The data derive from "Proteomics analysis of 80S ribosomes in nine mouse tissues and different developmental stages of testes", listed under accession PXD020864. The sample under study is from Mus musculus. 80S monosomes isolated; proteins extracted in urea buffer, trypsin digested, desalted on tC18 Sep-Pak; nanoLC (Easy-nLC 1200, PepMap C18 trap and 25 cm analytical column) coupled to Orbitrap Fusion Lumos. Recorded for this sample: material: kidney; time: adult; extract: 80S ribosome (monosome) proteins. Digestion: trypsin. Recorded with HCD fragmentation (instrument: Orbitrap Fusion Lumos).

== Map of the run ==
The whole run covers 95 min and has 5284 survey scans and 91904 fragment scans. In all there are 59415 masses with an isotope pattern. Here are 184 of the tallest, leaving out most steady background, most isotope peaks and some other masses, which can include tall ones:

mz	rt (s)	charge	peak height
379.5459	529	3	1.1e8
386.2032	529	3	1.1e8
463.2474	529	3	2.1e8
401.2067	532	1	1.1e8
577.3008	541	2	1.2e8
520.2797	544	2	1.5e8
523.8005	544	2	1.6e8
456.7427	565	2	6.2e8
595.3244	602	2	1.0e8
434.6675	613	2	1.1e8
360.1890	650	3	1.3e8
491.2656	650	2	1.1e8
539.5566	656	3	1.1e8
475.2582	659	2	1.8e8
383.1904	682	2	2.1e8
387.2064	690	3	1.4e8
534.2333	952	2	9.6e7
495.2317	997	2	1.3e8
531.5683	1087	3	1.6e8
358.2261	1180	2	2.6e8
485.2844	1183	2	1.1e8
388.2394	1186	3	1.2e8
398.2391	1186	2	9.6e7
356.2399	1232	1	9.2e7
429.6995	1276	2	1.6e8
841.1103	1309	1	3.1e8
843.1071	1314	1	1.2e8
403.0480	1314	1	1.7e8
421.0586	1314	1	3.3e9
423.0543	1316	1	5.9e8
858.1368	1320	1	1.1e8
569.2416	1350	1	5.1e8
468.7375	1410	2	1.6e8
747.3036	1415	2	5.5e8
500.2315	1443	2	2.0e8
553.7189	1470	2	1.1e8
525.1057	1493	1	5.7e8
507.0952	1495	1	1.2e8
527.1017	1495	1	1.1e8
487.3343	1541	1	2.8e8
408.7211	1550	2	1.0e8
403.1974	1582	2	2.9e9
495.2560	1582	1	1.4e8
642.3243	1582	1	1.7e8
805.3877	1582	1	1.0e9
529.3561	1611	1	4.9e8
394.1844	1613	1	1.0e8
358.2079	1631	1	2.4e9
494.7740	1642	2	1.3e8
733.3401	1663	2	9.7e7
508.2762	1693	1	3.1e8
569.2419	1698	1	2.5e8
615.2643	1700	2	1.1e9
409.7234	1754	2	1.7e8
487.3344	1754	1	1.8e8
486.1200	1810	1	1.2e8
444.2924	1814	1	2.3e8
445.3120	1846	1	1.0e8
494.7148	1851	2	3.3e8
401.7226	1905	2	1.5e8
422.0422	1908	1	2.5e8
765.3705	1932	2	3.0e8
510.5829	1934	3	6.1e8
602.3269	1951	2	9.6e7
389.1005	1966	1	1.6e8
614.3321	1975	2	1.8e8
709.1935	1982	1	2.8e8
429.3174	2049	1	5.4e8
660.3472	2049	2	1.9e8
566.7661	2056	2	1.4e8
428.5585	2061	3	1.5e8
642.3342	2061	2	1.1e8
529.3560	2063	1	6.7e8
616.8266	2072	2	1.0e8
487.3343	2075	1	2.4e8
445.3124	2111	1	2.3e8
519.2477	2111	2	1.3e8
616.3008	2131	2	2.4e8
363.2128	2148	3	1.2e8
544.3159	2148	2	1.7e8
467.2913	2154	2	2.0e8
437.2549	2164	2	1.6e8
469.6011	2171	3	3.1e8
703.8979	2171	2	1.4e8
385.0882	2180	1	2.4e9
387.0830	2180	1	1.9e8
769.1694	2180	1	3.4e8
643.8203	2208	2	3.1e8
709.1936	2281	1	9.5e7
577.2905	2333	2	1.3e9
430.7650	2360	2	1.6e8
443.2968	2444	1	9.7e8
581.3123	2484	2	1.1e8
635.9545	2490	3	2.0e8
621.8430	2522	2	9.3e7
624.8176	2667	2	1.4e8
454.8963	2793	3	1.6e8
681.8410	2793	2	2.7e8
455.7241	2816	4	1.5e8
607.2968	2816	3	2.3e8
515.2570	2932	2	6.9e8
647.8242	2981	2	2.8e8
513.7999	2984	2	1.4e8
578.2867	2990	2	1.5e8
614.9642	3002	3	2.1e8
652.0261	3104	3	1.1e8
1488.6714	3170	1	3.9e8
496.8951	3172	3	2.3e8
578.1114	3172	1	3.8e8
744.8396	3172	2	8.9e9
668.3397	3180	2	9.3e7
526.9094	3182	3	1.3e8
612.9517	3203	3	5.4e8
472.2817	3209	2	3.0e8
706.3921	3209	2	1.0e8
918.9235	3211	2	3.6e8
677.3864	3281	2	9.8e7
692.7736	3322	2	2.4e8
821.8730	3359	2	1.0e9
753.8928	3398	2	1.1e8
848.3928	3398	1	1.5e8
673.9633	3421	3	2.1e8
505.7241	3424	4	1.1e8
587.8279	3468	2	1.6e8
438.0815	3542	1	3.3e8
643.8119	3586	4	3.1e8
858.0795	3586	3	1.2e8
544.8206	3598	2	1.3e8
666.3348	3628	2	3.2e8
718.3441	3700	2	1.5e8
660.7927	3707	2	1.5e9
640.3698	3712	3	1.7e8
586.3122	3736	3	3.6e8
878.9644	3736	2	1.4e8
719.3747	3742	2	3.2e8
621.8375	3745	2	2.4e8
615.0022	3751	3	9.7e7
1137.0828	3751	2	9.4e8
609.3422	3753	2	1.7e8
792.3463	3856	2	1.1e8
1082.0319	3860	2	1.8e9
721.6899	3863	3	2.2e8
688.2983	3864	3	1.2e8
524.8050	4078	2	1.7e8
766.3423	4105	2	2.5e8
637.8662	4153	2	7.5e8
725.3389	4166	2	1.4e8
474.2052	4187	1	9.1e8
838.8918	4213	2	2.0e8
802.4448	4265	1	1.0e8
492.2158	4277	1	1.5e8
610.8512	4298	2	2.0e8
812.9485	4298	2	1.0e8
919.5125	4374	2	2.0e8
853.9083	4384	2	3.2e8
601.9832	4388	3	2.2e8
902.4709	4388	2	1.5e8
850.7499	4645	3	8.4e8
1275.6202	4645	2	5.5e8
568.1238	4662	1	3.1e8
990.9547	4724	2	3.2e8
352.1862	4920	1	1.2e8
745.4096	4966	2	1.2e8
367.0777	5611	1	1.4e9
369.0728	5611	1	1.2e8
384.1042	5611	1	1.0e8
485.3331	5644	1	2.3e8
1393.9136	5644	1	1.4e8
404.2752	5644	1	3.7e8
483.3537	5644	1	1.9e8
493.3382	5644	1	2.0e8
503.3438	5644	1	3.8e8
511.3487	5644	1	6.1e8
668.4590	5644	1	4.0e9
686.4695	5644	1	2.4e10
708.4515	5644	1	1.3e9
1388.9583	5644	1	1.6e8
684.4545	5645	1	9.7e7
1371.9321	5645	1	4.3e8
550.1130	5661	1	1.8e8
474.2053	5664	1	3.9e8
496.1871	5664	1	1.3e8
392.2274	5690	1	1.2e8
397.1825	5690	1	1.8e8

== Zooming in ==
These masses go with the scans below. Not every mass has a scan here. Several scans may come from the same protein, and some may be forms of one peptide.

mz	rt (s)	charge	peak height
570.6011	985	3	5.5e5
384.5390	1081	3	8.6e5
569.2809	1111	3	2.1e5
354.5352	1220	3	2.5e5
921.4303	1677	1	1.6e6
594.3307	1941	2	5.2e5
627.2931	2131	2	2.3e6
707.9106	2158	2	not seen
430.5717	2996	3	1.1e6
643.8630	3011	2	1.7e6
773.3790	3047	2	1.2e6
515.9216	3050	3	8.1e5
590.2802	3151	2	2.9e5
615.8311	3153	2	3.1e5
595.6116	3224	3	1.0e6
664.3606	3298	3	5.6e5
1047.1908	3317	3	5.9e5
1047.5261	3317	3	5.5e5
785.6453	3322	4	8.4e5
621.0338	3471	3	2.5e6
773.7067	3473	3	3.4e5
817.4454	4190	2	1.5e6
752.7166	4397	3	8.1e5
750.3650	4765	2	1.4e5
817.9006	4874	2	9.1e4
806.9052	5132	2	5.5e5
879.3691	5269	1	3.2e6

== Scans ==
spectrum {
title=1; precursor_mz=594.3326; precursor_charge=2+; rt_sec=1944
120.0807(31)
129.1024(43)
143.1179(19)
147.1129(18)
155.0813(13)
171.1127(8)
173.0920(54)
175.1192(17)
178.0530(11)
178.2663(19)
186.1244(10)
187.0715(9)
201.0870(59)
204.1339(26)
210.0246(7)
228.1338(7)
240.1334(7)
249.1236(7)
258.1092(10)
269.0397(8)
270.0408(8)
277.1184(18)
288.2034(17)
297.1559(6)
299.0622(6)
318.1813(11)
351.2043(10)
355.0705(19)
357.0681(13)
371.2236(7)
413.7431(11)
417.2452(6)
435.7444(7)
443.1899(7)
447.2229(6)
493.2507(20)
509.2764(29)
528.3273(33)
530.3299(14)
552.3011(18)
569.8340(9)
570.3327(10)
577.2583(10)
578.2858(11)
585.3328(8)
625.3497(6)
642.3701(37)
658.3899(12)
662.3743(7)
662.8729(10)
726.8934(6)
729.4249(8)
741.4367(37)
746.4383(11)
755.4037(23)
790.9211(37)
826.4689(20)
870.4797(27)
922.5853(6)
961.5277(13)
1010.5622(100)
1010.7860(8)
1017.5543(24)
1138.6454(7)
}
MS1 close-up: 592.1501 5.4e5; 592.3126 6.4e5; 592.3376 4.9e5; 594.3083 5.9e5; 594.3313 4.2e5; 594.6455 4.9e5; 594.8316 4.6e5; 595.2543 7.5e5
Peaks accounted for:
| m/z | ion |
|---|---|
| 120.0807 | immonium F |
| 143.1179 | a2+ |
| 171.1127 | b2+ |
| 175.1192 | y1+ |
| 318.1813 | b3+ |
| 371.2236 | y6++ |
| 435.7444 | y7++ |
| 447.2229 | b4+ |
| 509.2764 | y8++ |
| 528.3273 | y4+ |
| 585.3328 | precursor-H2O++ |
| 625.3497 | y5-NH3+ |
| 642.3701 | y5+ |
| 741.4367 | y6+ |
| 870.4797 | y7+ |
| 1017.5543 | y8+ |
Proposed peptides: {"GLFEVNPQKR": "probable"}
Probably mixed in: AEAGEGQKPSPAQLELR (3+, m/z 594.31): b2+ 201.0870, y2+ 288.2034, y3+ 417.2452, y4+ 530.3299, y5+ 658.3899, y6+ 729.4249, y9+ 1010.5622

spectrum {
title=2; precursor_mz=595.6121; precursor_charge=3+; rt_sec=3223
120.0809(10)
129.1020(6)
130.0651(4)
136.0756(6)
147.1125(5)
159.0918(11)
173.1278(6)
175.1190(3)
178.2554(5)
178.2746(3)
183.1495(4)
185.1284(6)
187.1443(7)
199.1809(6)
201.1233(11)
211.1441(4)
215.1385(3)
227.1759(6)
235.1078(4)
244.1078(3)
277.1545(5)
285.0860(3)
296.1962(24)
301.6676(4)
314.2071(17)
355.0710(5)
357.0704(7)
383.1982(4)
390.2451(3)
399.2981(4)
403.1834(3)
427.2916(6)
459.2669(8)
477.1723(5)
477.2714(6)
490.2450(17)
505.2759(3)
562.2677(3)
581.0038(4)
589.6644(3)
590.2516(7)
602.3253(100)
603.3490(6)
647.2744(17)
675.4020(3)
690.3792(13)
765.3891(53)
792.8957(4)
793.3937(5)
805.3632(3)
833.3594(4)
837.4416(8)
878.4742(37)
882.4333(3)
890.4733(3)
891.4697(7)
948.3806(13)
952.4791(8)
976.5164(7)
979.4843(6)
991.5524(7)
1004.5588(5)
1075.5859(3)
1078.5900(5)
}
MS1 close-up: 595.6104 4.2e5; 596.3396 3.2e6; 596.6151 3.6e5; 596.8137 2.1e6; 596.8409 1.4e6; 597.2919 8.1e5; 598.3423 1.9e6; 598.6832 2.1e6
Peaks accounted for:
| m/z | ion |
|---|---|
| 120.0809 | immonium F |
| 129.1020 | y1-H2O+ |
| 147.1125 | y1+ |
| 159.0918 | immonium W |
| 477.1723 | b3+ |
| 590.2516 | b4+ |
| 603.3490 | y5+ |
| 647.2744 | b5+ |
| 690.3792 | y6+ |
| 805.3632 | a6+ |
| 833.3594 | b6+ |
| 837.4416 | y7+ |
| 948.3806 | b7+ |
| 952.4791 | y8+ |
Proposed peptides: {"RC[Carbamidomethyl]C[Carbamidomethyl]LGWDFSTQQVK": "secure"}
Probably mixed in: LSILYPATTGR (2+, m/z 596.34): y1+ 175.1190, b2+ 201.1233, b3+ 314.2071, b4+ 427.2916, y5+ 505.2759, y6+ 602.3253, y7+ 765.3891, y8+ 878.4742, y9+ 991.5524, y10+ 1078.5900

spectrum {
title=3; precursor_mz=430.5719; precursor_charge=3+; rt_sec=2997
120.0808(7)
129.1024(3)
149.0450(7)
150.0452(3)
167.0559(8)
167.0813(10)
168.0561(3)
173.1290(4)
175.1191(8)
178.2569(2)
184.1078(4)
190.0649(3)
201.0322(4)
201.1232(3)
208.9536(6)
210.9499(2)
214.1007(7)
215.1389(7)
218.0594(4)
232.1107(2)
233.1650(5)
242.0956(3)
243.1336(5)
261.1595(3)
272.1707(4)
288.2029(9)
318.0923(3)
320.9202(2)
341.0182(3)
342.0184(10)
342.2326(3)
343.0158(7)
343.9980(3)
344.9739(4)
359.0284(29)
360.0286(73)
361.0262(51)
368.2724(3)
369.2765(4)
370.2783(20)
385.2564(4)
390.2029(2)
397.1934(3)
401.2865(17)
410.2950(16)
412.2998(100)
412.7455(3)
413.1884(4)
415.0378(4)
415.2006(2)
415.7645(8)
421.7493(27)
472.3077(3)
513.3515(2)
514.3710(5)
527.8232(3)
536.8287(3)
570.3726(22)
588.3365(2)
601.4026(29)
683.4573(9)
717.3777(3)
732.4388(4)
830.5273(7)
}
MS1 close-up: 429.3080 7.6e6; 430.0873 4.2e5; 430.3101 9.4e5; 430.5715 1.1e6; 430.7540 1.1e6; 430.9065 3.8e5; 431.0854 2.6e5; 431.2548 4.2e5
Peaks accounted for:
| m/z | ion |
|---|---|
| 120.0808 | immonium F |
| 175.1191 | y1+ |
| 190.0649 | a2+ |
| 218.0594 | b2+ |
| 272.1707 | y2+ |
| 342.2326 | y6++ |
| 385.2564 | y3+ |
| 415.7645 | y7++ |
| 472.3077 | y8++ |
| 513.3515 | y4+ |
| 527.8232 | y9-H2O++ |
| 536.8287 | y9++ |
| 570.3726 | y5+ |
| 683.4573 | y6+ |
| 830.5273 | y7+ |
Proposed peptides: {"GC[Carbamidomethyl]EIFIGKLPR": "probable"}

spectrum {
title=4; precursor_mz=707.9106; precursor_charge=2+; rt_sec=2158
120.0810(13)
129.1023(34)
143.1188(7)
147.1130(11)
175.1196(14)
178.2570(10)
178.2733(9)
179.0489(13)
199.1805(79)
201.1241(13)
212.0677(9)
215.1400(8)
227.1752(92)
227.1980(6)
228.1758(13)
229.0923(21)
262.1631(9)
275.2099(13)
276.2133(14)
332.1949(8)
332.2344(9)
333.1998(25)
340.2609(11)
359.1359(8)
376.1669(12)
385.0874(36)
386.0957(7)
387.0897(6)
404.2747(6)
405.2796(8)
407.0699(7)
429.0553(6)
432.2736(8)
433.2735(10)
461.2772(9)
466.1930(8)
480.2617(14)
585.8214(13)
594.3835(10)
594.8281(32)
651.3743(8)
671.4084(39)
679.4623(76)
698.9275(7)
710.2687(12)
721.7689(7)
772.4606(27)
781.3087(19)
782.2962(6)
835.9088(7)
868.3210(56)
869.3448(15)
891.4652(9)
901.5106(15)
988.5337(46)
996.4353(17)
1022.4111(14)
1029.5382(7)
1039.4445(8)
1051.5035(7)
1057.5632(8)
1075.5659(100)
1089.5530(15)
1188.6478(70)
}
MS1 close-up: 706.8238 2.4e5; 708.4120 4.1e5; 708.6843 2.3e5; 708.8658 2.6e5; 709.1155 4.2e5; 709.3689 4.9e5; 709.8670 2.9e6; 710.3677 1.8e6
Peaks accounted for:
| m/z | ion |
|---|---|
| 129.1023 | y1-H2O+ |
| 147.1130 | y1+ |
| 199.1805 | a2+ |
| 201.1241 | internal-LS |
| 227.1752 | b2+ |
| 228.1758 | b2+ isotope |
| 275.2099 | y2+ |
| 332.2344 | y3+ |
| 340.2609 | b3+ |
| 461.2772 | y4+ |
| 585.8214 | y11-H2O++ |
| 594.8281 | y11++ |
| 651.3743 | y12++ |
| 671.4084 | y6+ |
| 772.4606 | y7+ |
| 901.5106 | y8+ |
| 988.5337 | y9+ |
| 1057.5632 | y10-H2O+ |
| 1075.5659 | y10+ |
| 1188.6478 | y11+ |
Proposed peptides: {"LLLSSETPIEGKK": "secure"}

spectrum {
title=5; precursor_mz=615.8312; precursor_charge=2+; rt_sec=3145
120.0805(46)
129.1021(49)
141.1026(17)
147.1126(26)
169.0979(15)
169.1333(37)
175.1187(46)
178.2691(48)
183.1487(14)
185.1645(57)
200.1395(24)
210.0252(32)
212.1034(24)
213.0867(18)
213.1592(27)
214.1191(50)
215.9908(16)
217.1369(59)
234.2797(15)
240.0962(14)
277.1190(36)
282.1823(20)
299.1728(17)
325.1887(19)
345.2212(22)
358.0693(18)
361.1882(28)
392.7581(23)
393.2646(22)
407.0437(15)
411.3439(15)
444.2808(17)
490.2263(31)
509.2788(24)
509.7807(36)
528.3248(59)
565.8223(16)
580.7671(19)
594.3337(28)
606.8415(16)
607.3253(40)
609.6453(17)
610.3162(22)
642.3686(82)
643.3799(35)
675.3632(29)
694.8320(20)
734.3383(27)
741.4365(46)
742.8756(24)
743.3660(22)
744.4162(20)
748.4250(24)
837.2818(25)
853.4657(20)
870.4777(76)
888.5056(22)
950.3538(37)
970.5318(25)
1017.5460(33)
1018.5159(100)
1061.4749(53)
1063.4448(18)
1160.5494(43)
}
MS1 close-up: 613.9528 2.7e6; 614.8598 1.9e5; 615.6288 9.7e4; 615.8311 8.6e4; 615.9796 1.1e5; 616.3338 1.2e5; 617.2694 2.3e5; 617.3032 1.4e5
Against scan 1, this peptide measures about 43.00 Da heavier. Recurring here: that scan's y1+, y4+, y5+, y6+, y7+, y8+ and y8++. Moved by the same mass: that scan's b3+ to 361.1882, b4+ to 490.2263.
Peaks accounted for:
| m/z | ion |
|---|---|
| 120.0805 | immonium F |
| 175.1187 | y1+ |
| 214.1191 | b2+ |
| 361.1882 | b3+ |
| 490.2263 | b4+ |
| 509.2788 | y8++ |
| 528.3248 | y4+ |
| 565.8223 | y9++ |
| 607.3253 | precursor-NH3++ |
| 642.3686 | y5+ |
| 741.4365 | y6+ |
| 870.4777 | y7+ |
| 1017.5460 | y8+ |
Proposed peptides: {"[Carbamyl]-GLFEVNPQKR": "probable"}

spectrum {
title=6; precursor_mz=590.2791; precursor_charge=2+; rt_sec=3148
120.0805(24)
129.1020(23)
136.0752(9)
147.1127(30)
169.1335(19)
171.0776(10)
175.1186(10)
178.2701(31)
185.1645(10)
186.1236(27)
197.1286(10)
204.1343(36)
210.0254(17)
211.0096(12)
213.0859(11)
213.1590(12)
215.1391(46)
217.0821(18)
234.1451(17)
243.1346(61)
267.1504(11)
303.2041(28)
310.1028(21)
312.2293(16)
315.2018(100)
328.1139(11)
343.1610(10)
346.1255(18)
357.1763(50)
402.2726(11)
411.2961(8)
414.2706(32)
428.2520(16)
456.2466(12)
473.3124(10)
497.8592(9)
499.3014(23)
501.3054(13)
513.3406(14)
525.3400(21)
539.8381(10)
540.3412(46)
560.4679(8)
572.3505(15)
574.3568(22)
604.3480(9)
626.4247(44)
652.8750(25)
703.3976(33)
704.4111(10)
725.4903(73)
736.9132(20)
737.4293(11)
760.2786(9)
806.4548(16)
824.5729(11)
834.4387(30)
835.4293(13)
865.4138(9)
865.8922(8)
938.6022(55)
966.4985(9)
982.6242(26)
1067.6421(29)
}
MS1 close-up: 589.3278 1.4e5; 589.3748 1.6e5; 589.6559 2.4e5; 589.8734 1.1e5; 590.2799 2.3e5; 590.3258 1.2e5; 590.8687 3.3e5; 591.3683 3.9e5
Peaks accounted for:
| m/z | ion |
|---|---|
| 129.1020 | y1-H2O+ |
| 147.1127 | y1+ |
| 186.1236 | y2-H2O+ |
| 204.1343 | y2+ |
| 213.0859 | b2-H2O+ |
| 303.2041 | y3+ |
| 328.1139 | b3-H2O+ |
| 346.1255 | b3+ |
| 402.2726 | y4+ |
| 473.3124 | y5+ |
| 574.3568 | y6+ |
| 703.3976 | y7+ |
| 760.2786 | b7-H2O+ |
| 834.4387 | y8+ |
Proposed peptides: {"[Acetyl]-STDMETAVVGK": "secure"}
Probably mixed in: IENVVLVVPAK (2+, m/z 590.87): b2+ 243.1346, y3+ 315.2018, b3+ 357.1763, y4+ 414.2706, b4+ 456.2466, y5+ 513.3406, y6+ 626.4247, y7+ 725.4903, y9+ 938.6022, y10+ 1067.6421

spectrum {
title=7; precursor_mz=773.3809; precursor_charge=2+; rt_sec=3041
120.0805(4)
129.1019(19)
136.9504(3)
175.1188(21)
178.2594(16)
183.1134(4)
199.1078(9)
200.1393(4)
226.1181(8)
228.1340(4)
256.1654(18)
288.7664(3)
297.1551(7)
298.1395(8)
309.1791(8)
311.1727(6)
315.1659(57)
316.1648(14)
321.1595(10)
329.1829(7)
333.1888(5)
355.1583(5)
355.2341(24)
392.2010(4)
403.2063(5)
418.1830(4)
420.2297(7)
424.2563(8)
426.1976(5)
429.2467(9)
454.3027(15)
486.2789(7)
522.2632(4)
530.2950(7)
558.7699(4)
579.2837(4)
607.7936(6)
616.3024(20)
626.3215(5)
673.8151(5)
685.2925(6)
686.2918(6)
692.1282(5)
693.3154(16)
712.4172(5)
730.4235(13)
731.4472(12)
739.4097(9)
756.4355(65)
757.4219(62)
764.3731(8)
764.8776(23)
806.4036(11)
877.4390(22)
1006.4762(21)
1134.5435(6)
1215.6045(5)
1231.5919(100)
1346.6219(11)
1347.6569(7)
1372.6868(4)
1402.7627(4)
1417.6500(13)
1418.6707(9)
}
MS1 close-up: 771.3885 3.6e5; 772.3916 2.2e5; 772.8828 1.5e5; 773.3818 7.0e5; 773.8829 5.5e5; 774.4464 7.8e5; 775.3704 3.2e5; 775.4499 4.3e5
Peaks accounted for:
| m/z | ion |
|---|---|
| 175.1188 | y1+ |
| 183.1134 | b2-NH3+ |
| 200.1393 | b2+ |
| 226.1181 | internal-PQ |
| 228.1340 | internal-IN |
| 297.1551 | b3-H2O+ |
| 298.1395 | b3-NH3+ |
| 315.1659 | b3+ |
| 355.1583 | internal-PQE |
| 426.1976 | internal-PQEA |
| 522.2632 | b5-H2O+ |
| 558.7699 | y9-H2O++ |
| 579.2837 | y4+ |
| 607.7936 | y10-NH3++ |
| 616.3024 | y10++ |
| 673.8151 | y11++ |
| 693.3154 | y5+ |
| 764.3731 | precursor-H2O++ |
| 764.8776 | precursor-NH3++ |
| 806.4036 | y6+ |
| 877.4390 | y7+ |
| 1006.4762 | y8+ |
| 1134.5435 | y9+ |
| 1231.5919 | y10+ |
| 1346.6219 | y11+ |
| 1417.6500 | y12+ |
Proposed peptides: {"KADPQEAINC[Carbamidomethyl]LMR": "secure"}

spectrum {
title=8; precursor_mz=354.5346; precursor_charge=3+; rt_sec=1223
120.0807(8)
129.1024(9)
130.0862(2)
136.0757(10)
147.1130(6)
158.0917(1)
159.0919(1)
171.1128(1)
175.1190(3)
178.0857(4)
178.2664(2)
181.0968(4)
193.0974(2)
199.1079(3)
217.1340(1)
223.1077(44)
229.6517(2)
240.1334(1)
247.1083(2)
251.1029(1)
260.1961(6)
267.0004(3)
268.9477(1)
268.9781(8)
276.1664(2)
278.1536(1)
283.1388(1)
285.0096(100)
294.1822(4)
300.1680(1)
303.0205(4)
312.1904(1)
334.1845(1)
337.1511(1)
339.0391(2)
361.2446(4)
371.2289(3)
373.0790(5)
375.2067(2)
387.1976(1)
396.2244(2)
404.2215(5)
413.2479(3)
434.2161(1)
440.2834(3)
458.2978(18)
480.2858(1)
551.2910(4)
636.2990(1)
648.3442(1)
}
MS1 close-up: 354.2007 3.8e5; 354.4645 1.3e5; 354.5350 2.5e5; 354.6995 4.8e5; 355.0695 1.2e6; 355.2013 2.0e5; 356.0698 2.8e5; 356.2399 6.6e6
Peaks accounted for:
| m/z | ion |
|---|---|
| 120.0807 | immonium F |
| 158.0917 | y1-NH3+ |
| 175.1190 | y1+ |
| 276.1664 | y2+ |
| 283.1388 | b3-NH3+ |
| 300.1680 | b3+ |
| 387.1976 | y3-NH3+ |
| 396.2244 | b4-NH3+ |
| 404.2215 | y3+ |
| 413.2479 | b4+ |
| 551.2910 | y4+ |
| 648.3442 | y5+ |
Proposed peptides: {"KNGIPFQTR as its M+1 isotope": "probable"}

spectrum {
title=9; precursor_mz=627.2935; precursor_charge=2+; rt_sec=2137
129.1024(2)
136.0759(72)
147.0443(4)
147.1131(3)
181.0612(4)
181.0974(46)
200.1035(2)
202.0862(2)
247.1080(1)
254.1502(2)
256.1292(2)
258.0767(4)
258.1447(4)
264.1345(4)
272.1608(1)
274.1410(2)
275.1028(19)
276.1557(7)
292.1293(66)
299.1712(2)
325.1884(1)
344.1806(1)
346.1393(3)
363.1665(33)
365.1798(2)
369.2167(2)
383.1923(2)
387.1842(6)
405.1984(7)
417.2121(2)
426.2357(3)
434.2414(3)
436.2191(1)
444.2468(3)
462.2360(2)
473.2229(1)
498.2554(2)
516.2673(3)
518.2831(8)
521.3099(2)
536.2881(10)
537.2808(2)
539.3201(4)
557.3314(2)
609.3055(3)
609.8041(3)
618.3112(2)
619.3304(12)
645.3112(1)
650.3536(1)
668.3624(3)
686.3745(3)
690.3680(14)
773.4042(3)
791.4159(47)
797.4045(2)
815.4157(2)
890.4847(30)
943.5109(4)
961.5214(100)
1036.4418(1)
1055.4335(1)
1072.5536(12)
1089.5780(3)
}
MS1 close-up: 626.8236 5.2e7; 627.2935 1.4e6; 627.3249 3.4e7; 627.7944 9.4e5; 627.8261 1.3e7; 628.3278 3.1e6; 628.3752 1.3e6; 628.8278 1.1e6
Peaks accounted for:
| m/z | ion |
|---|---|
| 129.1024 | y1-H2O+ |
| 136.0759 | immonium Y |
| 147.1131 | y1+ |
| 200.1035 | b2+ |
| 650.3536 | y6-H2O+ |
| 668.3624 | y6+ |
| 797.4045 | y7+ |
| 1036.4418 | b9+ |
Proposed peptides: {"AQPC[Carbamidomethyl]EVSTYAK": "favoured"}

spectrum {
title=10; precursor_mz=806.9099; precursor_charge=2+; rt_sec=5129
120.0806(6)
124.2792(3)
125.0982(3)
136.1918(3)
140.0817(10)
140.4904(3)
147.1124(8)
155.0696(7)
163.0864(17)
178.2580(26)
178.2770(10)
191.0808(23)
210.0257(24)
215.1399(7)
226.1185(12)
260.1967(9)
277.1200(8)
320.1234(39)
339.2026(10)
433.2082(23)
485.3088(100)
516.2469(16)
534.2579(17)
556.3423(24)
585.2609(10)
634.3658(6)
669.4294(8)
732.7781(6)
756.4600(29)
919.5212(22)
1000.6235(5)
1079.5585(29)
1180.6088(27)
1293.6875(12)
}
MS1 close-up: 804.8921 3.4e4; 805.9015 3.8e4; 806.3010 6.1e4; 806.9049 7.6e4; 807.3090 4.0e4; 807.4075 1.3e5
Peaks accounted for:
| m/z | ion |
|---|---|
| 120.0806 | immonium F |
| 147.1124 | y1+ |
| 163.0864 | a1+ |
| 191.0808 | b1+ |
| 215.1399 | internal-LT |
| 226.1185 | internal-PQ |
| 260.1967 | y2+ |
| 320.1234 | b2+ |
| 339.2026 | internal-PQI |
| 433.2082 | b3+ |
| 485.3088 | y4+ |
| 516.2469 | b4-H2O+ |
| 534.2579 | b4+ |
| 556.3423 | y5+ |
| 669.4294 | y6+ |
| 756.4600 | y7+ |
| 919.5212 | y8+ |
| 1079.5585 | y9+ |
| 1180.6088 | y10+ |
| 1293.6875 | y11+ |
Proposed peptides: {"[Carbamyl]-FELTC[Carbamidomethyl]YSLAPQIK": "probable"}

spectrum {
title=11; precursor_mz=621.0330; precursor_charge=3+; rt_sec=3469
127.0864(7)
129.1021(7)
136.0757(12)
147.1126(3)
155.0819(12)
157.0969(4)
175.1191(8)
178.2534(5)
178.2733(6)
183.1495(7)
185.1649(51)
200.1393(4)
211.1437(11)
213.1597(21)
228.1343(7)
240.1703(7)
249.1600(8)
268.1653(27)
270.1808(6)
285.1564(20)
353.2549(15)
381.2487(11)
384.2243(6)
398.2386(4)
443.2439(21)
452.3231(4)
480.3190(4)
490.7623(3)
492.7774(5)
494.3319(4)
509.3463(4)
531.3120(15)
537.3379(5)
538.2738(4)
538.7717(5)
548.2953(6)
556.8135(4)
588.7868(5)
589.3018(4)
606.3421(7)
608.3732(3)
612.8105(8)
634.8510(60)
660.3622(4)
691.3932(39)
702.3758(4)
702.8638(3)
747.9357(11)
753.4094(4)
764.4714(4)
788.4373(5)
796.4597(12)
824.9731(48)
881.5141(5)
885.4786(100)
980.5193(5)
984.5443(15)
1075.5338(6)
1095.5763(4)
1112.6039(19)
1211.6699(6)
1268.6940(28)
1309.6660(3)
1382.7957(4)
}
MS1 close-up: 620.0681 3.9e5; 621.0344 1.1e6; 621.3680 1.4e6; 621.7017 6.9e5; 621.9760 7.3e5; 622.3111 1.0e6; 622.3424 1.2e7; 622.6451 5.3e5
Peaks accounted for:
| m/z | ion |
|---|---|
| 127.0864 | internal-GP-CO |
| 129.1021 | internal-GV-CO |
| 155.0819 | internal-GP |
| 157.0969 | internal-GV |
| 175.1191 | y1+ |
| 183.1495 | internal-PL-CO |
| 185.1649 | a2+ |
| 200.1393 | internal-VQ-CO |
| 211.1437 | internal-PL |
| 213.1597 | b2+ |
| 228.1343 | internal-VQ |
| 268.1653 | internal-LGP |
| 270.1808 | b3+ |
| 285.1564 | internal-GVQ |
| 381.2487 | internal-LGPL |
| 384.2243 | internal-GVQV |
| 398.2386 | internal-IGVQ |
| 443.2439 | y7++ |
| 452.3231 | a5+ |
| 480.3190 | b5+ |
| 492.7774 | y8++ |
| 531.3120 | y14+++ |
| 548.2953 | y9-NH3++ |
| 606.3421 | y10++ |
| 608.3732 | internal-PLIGVQ |
| 634.8510 | y11++ |
| 660.3622 | y5+ |
| 691.3932 | y12++ |
| 747.9357 | y13++ |
| 796.4597 | y14++ |
| 824.9731 | y15++ |
| 881.5141 | y16++ |
| 885.4786 | y7+ |
| 984.5443 | y8+ |
| 1095.5763 | y9-NH3+ |
| 1112.6039 | y9+ |
| 1211.6699 | y10+ |
| 1268.6940 | y11+ |
Proposed peptides: {"VLGPLIGVQVPQEKVER": "secure"}

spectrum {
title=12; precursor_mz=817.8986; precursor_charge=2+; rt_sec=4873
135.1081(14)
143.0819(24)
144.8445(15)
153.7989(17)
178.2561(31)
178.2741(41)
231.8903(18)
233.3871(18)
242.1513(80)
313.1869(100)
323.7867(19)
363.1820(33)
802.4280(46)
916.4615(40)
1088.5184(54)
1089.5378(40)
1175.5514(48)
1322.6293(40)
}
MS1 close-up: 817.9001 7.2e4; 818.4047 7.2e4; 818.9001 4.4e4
Peaks accounted for:
| m/z | ion |
|---|---|
| 143.0819 | b1+ |
| 242.1513 | b2+ |
| 313.1869 | b3+ |
| 363.1820 | y3+ |
| 802.4280 | y8+ |
| 916.4615 | y9+ |
| 1088.5184 | b11+ |
| 1175.5514 | y12+ |
| 1322.6293 | y13+ |
Proposed peptides: {"[Carbamyl]-VVAFSGDNPASLAGMR": "probable"}

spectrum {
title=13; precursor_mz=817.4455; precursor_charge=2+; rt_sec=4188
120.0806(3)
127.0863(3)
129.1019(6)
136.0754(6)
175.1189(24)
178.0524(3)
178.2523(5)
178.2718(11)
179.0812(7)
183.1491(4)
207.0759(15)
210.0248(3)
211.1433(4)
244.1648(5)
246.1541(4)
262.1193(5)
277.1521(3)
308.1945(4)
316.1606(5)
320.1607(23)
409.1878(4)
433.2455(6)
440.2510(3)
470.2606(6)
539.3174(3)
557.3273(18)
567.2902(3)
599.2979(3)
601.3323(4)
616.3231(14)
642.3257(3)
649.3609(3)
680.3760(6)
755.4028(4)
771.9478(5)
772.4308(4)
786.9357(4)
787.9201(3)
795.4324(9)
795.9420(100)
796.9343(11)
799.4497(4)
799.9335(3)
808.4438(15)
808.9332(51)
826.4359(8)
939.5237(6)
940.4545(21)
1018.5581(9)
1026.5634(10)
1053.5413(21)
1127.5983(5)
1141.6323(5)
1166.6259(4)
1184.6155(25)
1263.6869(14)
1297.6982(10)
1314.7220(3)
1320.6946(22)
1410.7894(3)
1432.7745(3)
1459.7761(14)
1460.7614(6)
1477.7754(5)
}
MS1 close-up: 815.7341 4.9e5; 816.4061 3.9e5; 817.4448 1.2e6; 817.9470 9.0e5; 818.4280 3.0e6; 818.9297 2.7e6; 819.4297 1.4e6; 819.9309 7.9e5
Peaks accounted for:
| m/z | ion |
|---|---|
| 136.0754 | immonium Y |
| 175.1189 | y1+ |
| 179.0812 | a1+ |
| 207.0759 | b1+ |
| 246.1541 | y2+ |
| 320.1607 | b2+ |
| 433.2455 | b3+ |
| 470.2606 | y8-NH3++ |
| 599.2979 | y5-NH3+ |
| 601.3323 | y11++ |
| 616.3231 | y5+ |
| 649.3609 | y12-NH3++ |
| 755.4028 | y6-NH3+ |
| 772.4308 | y6+ |
| 808.4438 | precursor-H2O++ |
| 808.9332 | precursor-NH3++ |
| 826.4359 | y7-NH3+ |
| 939.5237 | y8-NH3+ |
| 1018.5581 | b9+ |
| 1026.5634 | y9-NH3+ |
| 1127.5983 | y10-NH3+ |
| 1184.6155 | y11-NH3+ |
| 1297.6982 | y12-NH3+ |
| 1314.7220 | y12+ |
| 1410.7894 | y13-NH3+ |
| 1459.7761 | b13+ |
Proposed peptides: {"[Carbamyl]-YLLGTSLARPC[Carbamidomethyl]IAR": "probable"}

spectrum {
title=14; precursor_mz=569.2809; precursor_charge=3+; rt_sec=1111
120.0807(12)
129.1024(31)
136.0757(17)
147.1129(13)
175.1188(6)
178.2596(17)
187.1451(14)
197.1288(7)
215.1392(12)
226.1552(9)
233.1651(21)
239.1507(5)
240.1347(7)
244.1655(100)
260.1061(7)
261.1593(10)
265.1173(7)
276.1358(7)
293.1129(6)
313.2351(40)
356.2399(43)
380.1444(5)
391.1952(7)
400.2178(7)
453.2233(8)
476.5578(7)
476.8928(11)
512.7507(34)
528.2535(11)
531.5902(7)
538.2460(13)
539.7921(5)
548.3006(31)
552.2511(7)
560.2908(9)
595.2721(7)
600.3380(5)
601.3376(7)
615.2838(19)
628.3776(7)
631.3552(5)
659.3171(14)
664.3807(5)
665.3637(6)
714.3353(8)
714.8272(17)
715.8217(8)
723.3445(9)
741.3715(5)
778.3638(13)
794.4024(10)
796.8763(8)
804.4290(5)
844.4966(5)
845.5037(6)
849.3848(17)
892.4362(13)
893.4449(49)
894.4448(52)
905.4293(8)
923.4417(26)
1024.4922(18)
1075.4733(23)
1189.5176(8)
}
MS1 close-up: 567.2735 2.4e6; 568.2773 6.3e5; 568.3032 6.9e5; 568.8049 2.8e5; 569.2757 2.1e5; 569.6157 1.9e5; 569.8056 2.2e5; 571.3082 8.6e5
Peaks accounted for:
| m/z | ion |
|---|---|
| 120.0807 | immonium F |
| 136.0757 | immonium Y |
| 175.1188 | y1+ |
| 233.1651 | a2+ |
| 261.1593 | b2+ |
| 391.1952 | y3+ |
| 528.2535 | y4+ |
| 531.5902 | y13+++ |
| 538.2460 | y9++ |
| 595.2721 | y10++ |
| 615.2838 | y5+ |
| 631.3552 | b5+ |
| 659.3171 | y11++ |
| 714.3353 | y12-H2O++ |
| 714.8272 | y12-NH3++ |
| 723.3445 | y12++ |
| 796.8763 | y13++ |
| 849.3848 | y7+ |
| 1075.4733 | y9+ |
| 1189.5176 | y10+ |
Proposed peptides: {"LFQKNPEAYSHSER": "secure"}

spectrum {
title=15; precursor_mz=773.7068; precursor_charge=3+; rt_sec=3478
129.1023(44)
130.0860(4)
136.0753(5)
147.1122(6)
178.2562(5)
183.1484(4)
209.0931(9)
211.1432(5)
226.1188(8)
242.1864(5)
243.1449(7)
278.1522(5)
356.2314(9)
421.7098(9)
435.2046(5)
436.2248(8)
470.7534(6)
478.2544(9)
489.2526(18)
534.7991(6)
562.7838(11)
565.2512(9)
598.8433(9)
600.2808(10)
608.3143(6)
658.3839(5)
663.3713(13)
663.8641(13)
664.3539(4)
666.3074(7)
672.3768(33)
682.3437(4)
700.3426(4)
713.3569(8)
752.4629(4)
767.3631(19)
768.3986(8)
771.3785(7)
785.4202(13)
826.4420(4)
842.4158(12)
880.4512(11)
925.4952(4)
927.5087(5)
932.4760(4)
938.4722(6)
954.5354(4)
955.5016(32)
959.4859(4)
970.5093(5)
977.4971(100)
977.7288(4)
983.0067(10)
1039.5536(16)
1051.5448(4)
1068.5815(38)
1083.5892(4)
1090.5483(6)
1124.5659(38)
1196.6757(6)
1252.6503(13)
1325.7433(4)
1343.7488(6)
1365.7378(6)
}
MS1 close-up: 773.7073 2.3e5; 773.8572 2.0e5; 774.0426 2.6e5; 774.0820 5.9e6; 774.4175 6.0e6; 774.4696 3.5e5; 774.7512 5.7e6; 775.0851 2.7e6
Peaks accounted for:
| m/z | ion |
|---|---|
| 435.2046 | b7++ |
| 565.2512 | b9++ |
| 608.3143 | b5-H2O+ |
| 767.3631 | b13++ |
| 768.3986 | y7-NH3+ |
| 785.4202 | y7+ |
| 932.4760 | y8+ |
| 1090.5483 | y10+ |
Proposed peptides: {"HRFNAENMEVSAFPGDVEIR as its M+1 isotope": "uncertain"}

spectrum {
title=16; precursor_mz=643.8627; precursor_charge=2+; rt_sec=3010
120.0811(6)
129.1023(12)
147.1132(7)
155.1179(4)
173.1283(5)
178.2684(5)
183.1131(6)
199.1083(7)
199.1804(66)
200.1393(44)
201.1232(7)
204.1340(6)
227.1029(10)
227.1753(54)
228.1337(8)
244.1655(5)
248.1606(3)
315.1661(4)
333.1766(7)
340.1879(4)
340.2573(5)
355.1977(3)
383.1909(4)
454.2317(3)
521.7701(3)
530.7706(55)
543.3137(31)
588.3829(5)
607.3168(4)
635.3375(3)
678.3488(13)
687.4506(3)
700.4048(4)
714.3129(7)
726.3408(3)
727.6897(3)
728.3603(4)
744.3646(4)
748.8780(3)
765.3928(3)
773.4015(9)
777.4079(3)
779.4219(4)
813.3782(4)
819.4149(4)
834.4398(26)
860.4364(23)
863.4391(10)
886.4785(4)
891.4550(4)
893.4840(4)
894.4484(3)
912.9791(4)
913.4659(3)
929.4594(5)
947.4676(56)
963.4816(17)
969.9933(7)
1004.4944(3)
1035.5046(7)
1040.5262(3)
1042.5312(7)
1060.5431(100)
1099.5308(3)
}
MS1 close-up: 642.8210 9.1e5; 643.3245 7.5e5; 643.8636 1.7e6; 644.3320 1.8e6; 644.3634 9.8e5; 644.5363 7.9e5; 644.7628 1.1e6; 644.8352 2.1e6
Compared with scan 4, the neutral mass is about 128.10 Da lighter. The peaks in common include that scan's b2+, b3+ and y1+. Moved by the same mass: scan 4's y3+ to 204.1340 (y2+ here), y4+ to 333.1766 (y3+ here), y6+ to 543.3137 (y5+ here), y8+ to 773.4015 (y7+ here), y9+ to 860.4364 (y8+ here).
Peaks accounted for:
| m/z | ion |
|---|---|
| 129.1023 | y1-H2O+ |
| 147.1132 | y1+ |
| 173.1283 | internal-LS-CO |
| 183.1131 | internal-LS-H2O |
| 199.1083 | internal-TP |
| 199.1804 | a2+ |
| 201.1232 | internal-LS |
| 204.1340 | y2+ |
| 227.1753 | b2+ |
| 315.1661 | y3-H2O+ |
| 333.1766 | y3+ |
| 340.1879 | internal-PIE |
| 340.2573 | b3+ |
| 521.7701 | y10-H2O++ |
| 543.3137 | y5+ |
| 773.4015 | y7+ |
| 860.4364 | y8+ |
| 929.4594 | y9-H2O+ |
| 947.4676 | y9+ |
| 1042.5312 | y10-H2O+ |
| 1060.5431 | y10+ |
Proposed peptides: {"LLLSSETPIEGK": "secure"}
Probably mixed in: NLPEGVAMEVTK (2+, m/z 644.33): b2+ 228.1337, y2+ 248.1606, b4+ 454.2317, y6+ 678.3488, y8+ 834.4398, y9+ 963.4816

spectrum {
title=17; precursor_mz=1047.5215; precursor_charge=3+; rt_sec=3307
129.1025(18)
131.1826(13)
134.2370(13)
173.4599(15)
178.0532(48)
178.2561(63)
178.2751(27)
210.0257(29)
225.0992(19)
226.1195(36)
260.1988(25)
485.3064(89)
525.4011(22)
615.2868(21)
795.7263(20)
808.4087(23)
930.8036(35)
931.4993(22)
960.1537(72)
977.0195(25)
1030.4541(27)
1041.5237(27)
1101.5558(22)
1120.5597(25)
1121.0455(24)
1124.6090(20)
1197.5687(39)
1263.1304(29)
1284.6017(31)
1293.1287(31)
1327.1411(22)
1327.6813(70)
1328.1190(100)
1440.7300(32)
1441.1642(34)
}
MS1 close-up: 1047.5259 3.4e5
Peaks accounted for:
| m/z | ion |
|---|---|
| 129.1025 | y1-H2O+ |
| 260.1988 | y2+ |
| 485.3064 | y4+ |
| 615.2868 | b6+ |
| 977.0195 | y16++ |
| 1041.5237 | precursor-H2O+++ |
| 1120.5597 | y19++ |
| 1284.6017 | b23-NH3++ |
| 1293.1287 | b23++ |
| 1327.6813 | y24++ |
| 1441.1642 | b26++ |
Proposed peptides: {"YVSHGATGKGN[Deamidated]DQVRFELTC[Carbamidomethyl]YSLAPQIK": "favoured"}

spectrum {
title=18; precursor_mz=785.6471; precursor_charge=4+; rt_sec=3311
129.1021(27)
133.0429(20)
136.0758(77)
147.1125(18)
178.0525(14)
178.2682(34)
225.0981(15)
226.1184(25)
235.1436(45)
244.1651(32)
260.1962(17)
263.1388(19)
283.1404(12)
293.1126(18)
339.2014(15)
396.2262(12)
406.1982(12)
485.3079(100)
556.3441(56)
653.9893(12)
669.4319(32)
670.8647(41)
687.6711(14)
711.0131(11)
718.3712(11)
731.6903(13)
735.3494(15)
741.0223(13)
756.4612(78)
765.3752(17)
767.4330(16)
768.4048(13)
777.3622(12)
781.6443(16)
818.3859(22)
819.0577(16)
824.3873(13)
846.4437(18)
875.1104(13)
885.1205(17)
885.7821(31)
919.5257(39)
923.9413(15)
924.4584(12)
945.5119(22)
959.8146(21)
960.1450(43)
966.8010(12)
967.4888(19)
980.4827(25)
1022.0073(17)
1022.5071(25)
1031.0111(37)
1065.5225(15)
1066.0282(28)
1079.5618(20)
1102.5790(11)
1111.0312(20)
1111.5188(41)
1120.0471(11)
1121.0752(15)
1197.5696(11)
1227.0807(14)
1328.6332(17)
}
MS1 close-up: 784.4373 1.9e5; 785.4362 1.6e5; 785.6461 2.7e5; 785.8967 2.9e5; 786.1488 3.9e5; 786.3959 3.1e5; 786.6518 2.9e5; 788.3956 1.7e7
Against scan 10, the neutral mass is about 1526.75 Da heavier. The peaks in common include that scan's y1+, y2+, y4+, y5+, y6+, y7+, y8+ and y9+.
Peaks accounted for:
| m/z | ion |
|---|---|
| 129.1021 | y1-H2O+ |
| 133.0429 | immonium C(cam) |
| 136.0758 | immonium Y |
| 147.1125 | y1+ |
| 225.0981 | internal-SH |
| 226.1184 | internal-PQ |
| 235.1436 | a2+ |
| 260.1962 | y2+ |
| 263.1388 | b2+ |
| 339.2014 | internal-PQI |
| 485.3079 | y4+ |
| 556.3441 | y5+ |
| 653.9893 | b18+++ |
| 669.4319 | y6+ |
| 687.6711 | b19+++ |
| 741.0223 | b20+++ |
| 756.4612 | y7+ |
| 777.3622 | b15-NH3++ |
| 824.3873 | b22+++ |
| 885.1205 | y24+++ |
| 919.5257 | y8+ |
| 923.9413 | b17++ |
| 959.8146 | y26+++ |
| 960.1450 | y26+++ isotope |
| 980.4827 | b18++ |
| 1022.0073 | b19-H2O++ |
| 1022.5071 | b19-NH3++ |
| 1031.0111 | b19++ |
| 1079.5618 | y9+ |
| 1111.0312 | b20++ |
| 1120.0471 | y19++ |
| 1227.0807 | b22-H2O++ |
Proposed peptides: {"YVSHGATGKGNDQVRFELTC[Carbamidomethyl]YSLAPQIK": "probable"}

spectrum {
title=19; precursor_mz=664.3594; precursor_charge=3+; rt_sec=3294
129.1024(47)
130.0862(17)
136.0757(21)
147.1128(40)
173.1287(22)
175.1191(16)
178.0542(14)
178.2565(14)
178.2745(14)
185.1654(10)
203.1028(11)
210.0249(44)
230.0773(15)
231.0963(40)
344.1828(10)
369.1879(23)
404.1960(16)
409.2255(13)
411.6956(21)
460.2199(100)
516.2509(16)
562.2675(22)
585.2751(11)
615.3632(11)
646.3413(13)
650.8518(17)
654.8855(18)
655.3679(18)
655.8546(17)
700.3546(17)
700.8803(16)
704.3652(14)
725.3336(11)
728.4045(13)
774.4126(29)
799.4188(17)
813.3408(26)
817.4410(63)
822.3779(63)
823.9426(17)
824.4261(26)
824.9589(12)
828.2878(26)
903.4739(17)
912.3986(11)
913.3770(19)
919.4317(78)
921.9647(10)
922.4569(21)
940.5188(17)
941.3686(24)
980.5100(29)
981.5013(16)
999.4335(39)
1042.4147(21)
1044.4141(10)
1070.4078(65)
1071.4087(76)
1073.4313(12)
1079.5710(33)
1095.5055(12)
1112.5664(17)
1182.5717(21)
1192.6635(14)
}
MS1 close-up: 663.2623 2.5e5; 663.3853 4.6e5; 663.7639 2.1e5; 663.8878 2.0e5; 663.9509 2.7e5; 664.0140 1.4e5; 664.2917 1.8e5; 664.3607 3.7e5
Peaks accounted for:
| m/z | ion |
|---|---|
| 129.1024 | y1-H2O+ |
| 130.0862 | y1-NH3+ |
| 136.0757 | immonium Y |
| 147.1128 | y1+ |
| 173.1287 | a2+ |
| 409.2255 | y8++ |
| 700.3546 | b7+ |
| 799.4188 | b8+ |
| 817.4410 | y8+ |
| 980.5100 | y9+ |
| 1079.5710 | y10+ |
| 1192.6635 | y11+ |
Proposed peptides: {"VTEGVVDVIVYPSAADKTK": "probable"}

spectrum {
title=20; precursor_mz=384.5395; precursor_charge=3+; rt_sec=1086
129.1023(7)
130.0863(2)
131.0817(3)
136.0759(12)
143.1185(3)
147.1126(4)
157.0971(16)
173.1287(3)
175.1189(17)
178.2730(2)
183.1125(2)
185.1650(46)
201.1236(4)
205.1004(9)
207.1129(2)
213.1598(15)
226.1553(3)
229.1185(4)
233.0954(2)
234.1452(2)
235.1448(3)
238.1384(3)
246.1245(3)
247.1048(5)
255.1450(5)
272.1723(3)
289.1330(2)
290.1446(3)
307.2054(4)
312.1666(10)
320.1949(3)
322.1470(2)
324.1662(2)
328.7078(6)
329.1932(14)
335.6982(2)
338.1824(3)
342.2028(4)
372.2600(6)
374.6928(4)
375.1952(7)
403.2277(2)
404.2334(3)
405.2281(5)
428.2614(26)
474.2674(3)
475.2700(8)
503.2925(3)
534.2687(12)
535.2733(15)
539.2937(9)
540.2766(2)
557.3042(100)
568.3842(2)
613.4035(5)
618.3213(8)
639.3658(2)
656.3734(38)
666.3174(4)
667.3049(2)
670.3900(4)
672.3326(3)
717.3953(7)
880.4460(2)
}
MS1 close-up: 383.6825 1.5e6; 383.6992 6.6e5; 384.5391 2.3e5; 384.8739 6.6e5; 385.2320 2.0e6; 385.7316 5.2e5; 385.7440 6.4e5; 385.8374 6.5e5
Peaks accounted for:
| m/z | ion |
|---|---|
| 136.0759 | immonium Y |
| 173.1287 | a2+ |
| 175.1189 | y1+ |
| 183.1125 | b2-H2O+ |
| 201.1236 | b2+ |
| 503.2925 | y4+ |
| 618.3213 | y5+ |
| 717.3953 | y6+ |
| 880.4460 | y7+ |
Proposed peptides: {"LSAYVDEAKR": "probable"}

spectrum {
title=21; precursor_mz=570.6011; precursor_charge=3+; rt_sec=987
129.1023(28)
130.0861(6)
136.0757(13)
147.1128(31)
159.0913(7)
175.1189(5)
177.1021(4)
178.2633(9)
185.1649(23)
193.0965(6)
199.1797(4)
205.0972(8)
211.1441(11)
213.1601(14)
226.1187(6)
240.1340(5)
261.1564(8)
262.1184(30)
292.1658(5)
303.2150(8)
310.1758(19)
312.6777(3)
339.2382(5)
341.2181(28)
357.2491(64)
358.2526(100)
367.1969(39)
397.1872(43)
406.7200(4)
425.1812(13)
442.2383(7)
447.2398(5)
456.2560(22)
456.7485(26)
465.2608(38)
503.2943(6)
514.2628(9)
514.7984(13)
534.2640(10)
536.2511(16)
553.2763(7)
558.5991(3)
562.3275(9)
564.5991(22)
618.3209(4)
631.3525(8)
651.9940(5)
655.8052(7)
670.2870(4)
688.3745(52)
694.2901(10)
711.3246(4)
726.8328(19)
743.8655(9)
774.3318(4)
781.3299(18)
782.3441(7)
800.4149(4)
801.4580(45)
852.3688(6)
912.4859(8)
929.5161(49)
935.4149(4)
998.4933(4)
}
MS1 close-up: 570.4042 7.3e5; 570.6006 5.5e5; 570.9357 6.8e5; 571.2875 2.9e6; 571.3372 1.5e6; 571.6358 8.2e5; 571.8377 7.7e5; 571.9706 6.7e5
Peaks accounted for:
| m/z | ion |
|---|---|
| 129.1023 | y1-H2O+ |
| 130.0861 | y1-NH3+ |
| 147.1128 | y1+ |
| 159.0913 | immonium W |
| 240.1340 | b2-H2O+ |
| 261.1564 | y2+ |
| 312.6777 | b5-H2O++ |
| 447.2398 | y3+ |
| 534.2640 | y4+ |
| 564.5991 | precursor-H2O+++ |
| 670.2870 | y11++ |
| 694.2901 | y5+ |
| 726.8328 | y12++ |
| 781.3299 | y6+ |
| 782.3441 | b13++ |
| 852.3688 | y7+ |
| 998.4933 | b9-H2O+ |
Proposed peptides: {"EKIRDESASC[Carbamidomethyl]SWNK": "secure"}
Probably mixed in: LVQLGQAEKR (2+, m/z 571.34): y1+ 175.1189, b2+ 213.1601, y2+ 303.2150, b3+ 341.2181, y4+ 503.2943, y5+ 631.3525, y6+ 688.3745, y7+ 801.4580, y8+ 929.5161

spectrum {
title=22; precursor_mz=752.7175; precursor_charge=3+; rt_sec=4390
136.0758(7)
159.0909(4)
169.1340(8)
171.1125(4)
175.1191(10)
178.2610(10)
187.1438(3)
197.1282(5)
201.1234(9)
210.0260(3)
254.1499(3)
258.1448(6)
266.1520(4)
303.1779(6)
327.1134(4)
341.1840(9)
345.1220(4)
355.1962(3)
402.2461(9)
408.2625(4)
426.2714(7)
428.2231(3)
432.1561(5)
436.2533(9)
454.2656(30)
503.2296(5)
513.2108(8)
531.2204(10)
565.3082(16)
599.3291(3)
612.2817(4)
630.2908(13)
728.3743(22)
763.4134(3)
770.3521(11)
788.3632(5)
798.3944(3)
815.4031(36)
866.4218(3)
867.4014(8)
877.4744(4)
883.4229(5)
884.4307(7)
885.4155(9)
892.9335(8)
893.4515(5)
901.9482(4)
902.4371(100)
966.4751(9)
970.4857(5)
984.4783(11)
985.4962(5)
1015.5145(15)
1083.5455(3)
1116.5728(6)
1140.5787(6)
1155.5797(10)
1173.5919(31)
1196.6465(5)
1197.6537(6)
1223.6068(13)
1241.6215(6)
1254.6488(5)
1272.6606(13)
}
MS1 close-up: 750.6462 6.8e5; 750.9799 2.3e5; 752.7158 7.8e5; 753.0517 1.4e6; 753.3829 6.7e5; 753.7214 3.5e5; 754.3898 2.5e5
Peaks accounted for:
| m/z | ion |
|---|---|
| 136.0758 | immonium Y |
| 169.1340 | internal-PV-CO |
| 171.1125 | b2+ |
| 175.1191 | y1+ |
| 197.1282 | internal-PV |
| 201.1234 | internal-IS |
| 258.1448 | b3+ |
| 303.1779 | y2+ |
| 327.1134 | internal-PSC[Carbamidomethyl]-H2O |
| 341.1840 | internal-GSPV |
| 345.1220 | internal-PSC[Carbamidomethyl] |
| 355.1962 | b4+ |
| 402.2461 | y3+ |
| 426.2714 | a5+ |
| 432.1561 | internal-PSC[Carbamidomethyl]S |
| 436.2533 | b5-H2O+ |
| 454.2656 | b5+ |
| 531.2204 | internal-PSC[Carbamidomethyl]SV |
| 565.3082 | y4+ |
| 630.2908 | internal-PSC[Carbamidomethyl]SVV |
| 728.3743 | y5+ |
| 815.4031 | y6+ |
| 867.4014 | b9-H2O+ |
| 884.4307 | y7-H2O+ |
| 885.4155 | b9+ |
| 892.9335 | y16-H2O++ |
| 901.9482 | y16++ |
| 902.4371 | y7+ |
| 966.4751 | b10-H2O+ |
| 984.4783 | b10+ |
| 1015.5145 | y8+ |
| 1083.5455 | b11+ |
| 1116.5728 | y9+ |
| 1140.5787 | b12+ |
| 1155.5797 | y10-H2O+ |
| 1173.5919 | y10+ |
| 1223.6068 | b13-H2O+ |
| 1241.6215 | b13+ |
| 1254.6488 | y11-H2O+ |
| 1272.6606 | y11+ |
Proposed peptides: {"LGSPVPSC[Carbamidomethyl]SVVGTISSYYVQR": "secure"}

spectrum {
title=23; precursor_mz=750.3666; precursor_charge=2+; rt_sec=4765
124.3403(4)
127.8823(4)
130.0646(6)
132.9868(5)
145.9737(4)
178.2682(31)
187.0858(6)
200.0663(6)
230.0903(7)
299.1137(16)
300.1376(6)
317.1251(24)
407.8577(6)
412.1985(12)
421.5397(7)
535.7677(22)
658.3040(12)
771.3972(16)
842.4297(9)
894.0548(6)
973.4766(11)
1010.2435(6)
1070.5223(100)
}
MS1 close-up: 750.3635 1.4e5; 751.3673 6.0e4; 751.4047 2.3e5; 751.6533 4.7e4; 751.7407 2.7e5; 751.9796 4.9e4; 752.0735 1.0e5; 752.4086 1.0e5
Peaks accounted for:
| m/z | ion |
|---|---|
| 230.0903 | b1+ |
| 299.1137 | b2-H2O+ |
| 300.1376 | internal-PMA |
| 317.1251 | b2+ |
| 412.1985 | b3-H2O+ |
| 535.7677 | y9++ |
| 658.3040 | b5+ |
| 771.3972 | y6+ |
| 842.4297 | b7+ |
| 973.4766 | y8+ |
| 1070.5223 | y9+ |
Proposed peptides: {"[Carbamyl]-WSLPMALSVC[Carbamidomethyl]HR": "probable"}

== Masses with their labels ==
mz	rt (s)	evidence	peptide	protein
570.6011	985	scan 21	EKIRDESASC[Carbamidomethyl]SWNK	Xylb
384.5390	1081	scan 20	LSAYVDEAKR	A1cf
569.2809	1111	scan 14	LFQKNPEAYSHSER	Xylb
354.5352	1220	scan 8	KNGIPFQTR as its M+1 isotope	Gstt2
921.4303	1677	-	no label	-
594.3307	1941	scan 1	GLFEVNPQKR	Apmap
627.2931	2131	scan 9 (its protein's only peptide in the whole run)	AQPC[Carbamidomethyl]EVSTYAK (uncertain)	Dgka, if the peptide is right (rests on one peptide)
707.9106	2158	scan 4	LLLSSETPIEGKK	Apmap
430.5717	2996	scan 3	GC[Carbamidomethyl]EIFIGKLPR	A1cf
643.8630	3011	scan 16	LLLSSETPIEGK	Apmap
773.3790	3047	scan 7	KADPQEAINC[Carbamidomethyl]LMR	Napa
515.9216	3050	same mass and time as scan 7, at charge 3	KADPQEAINC[Carbamidomethyl]LMR	Napa
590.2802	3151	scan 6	[Acetyl]-STDMETAVVGK	Tmem176a
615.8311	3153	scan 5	[Carbamyl]-GLFEVNPQKR	Apmap
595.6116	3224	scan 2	RC[Carbamidomethyl]C[Carbamidomethyl]LGWDFSTQQVK	Xylb
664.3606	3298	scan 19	VTEGVVDVIVYPSAADKTK	A1cf
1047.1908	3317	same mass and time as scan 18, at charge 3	YVSHGATGKGNDQVRFELTC[Carbamidomethyl]YSLAPQIK	Ass1
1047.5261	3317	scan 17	YVSHGATGKGN[Deamidated]DQVRFELTC[Carbamidomethyl]YSLAPQIK (uncertain)	Ass1, if the peptide is right
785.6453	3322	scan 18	YVSHGATGKGNDQVRFELTC[Carbamidomethyl]YSLAPQIK	Ass1
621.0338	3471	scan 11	VLGPLIGVQVPQEKVER	Gstt2
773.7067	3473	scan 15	HRFNAENMEVSAFPGDVEIR as its M+1 isotope (uncertain)	Xylb, if the peptide is right
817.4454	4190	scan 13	[Carbamyl]-YLLGTSLARPC[Carbamidomethyl]IAR	Ass1
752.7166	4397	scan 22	LGSPVPSC[Carbamidomethyl]SVVGTISSYYVQR	Xylb
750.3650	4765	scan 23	[Carbamyl]-WSLPMALSVC[Carbamidomethyl]HR	Sdhc
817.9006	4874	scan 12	[Carbamyl]-VVAFSGDNPASLAGMR	Xylb
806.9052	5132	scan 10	[Carbamyl]-FELTC[Carbamidomethyl]YSLAPQIK	Ass1
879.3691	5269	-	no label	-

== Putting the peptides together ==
- Scans 1, 4, 5 and 16: 3 peptides of Adipocyte plasma membrane-associated protein (Apmap, Q9D7N9). These scans cover residues 170-179 and 183-195 of its 415 residues.
- Scans 2, 12, 14, 21 and 22: 5 peptides of Xylulose kinase (Xylb, Q3TNA1). These scans cover residues 23-36, 194-207, 260-280, 289-304 and 359-372 of its 551 residues. Scan 15 may belong here too.
- Scans 3, 19 and 20: 3 peptides of APOBEC1 complementation factor (A1cf, Q5YD48). These scans cover residues 55-65, 159-177 and 503-512 of its 595 residues.
- Scans 8 and 11: 2 peptides of Glutathione S-transferase theta-2 (Gstt2, Q61133). These scans cover residues 23-31 and 118-134 of its 244 residues.
- Scans 10, 13 and 18: 3 peptides of Argininosuccinate synthase (Ass1, P16460). These scans cover residues 87-100 and 113-140 of its 412 residues. Scan 17 may belong here too.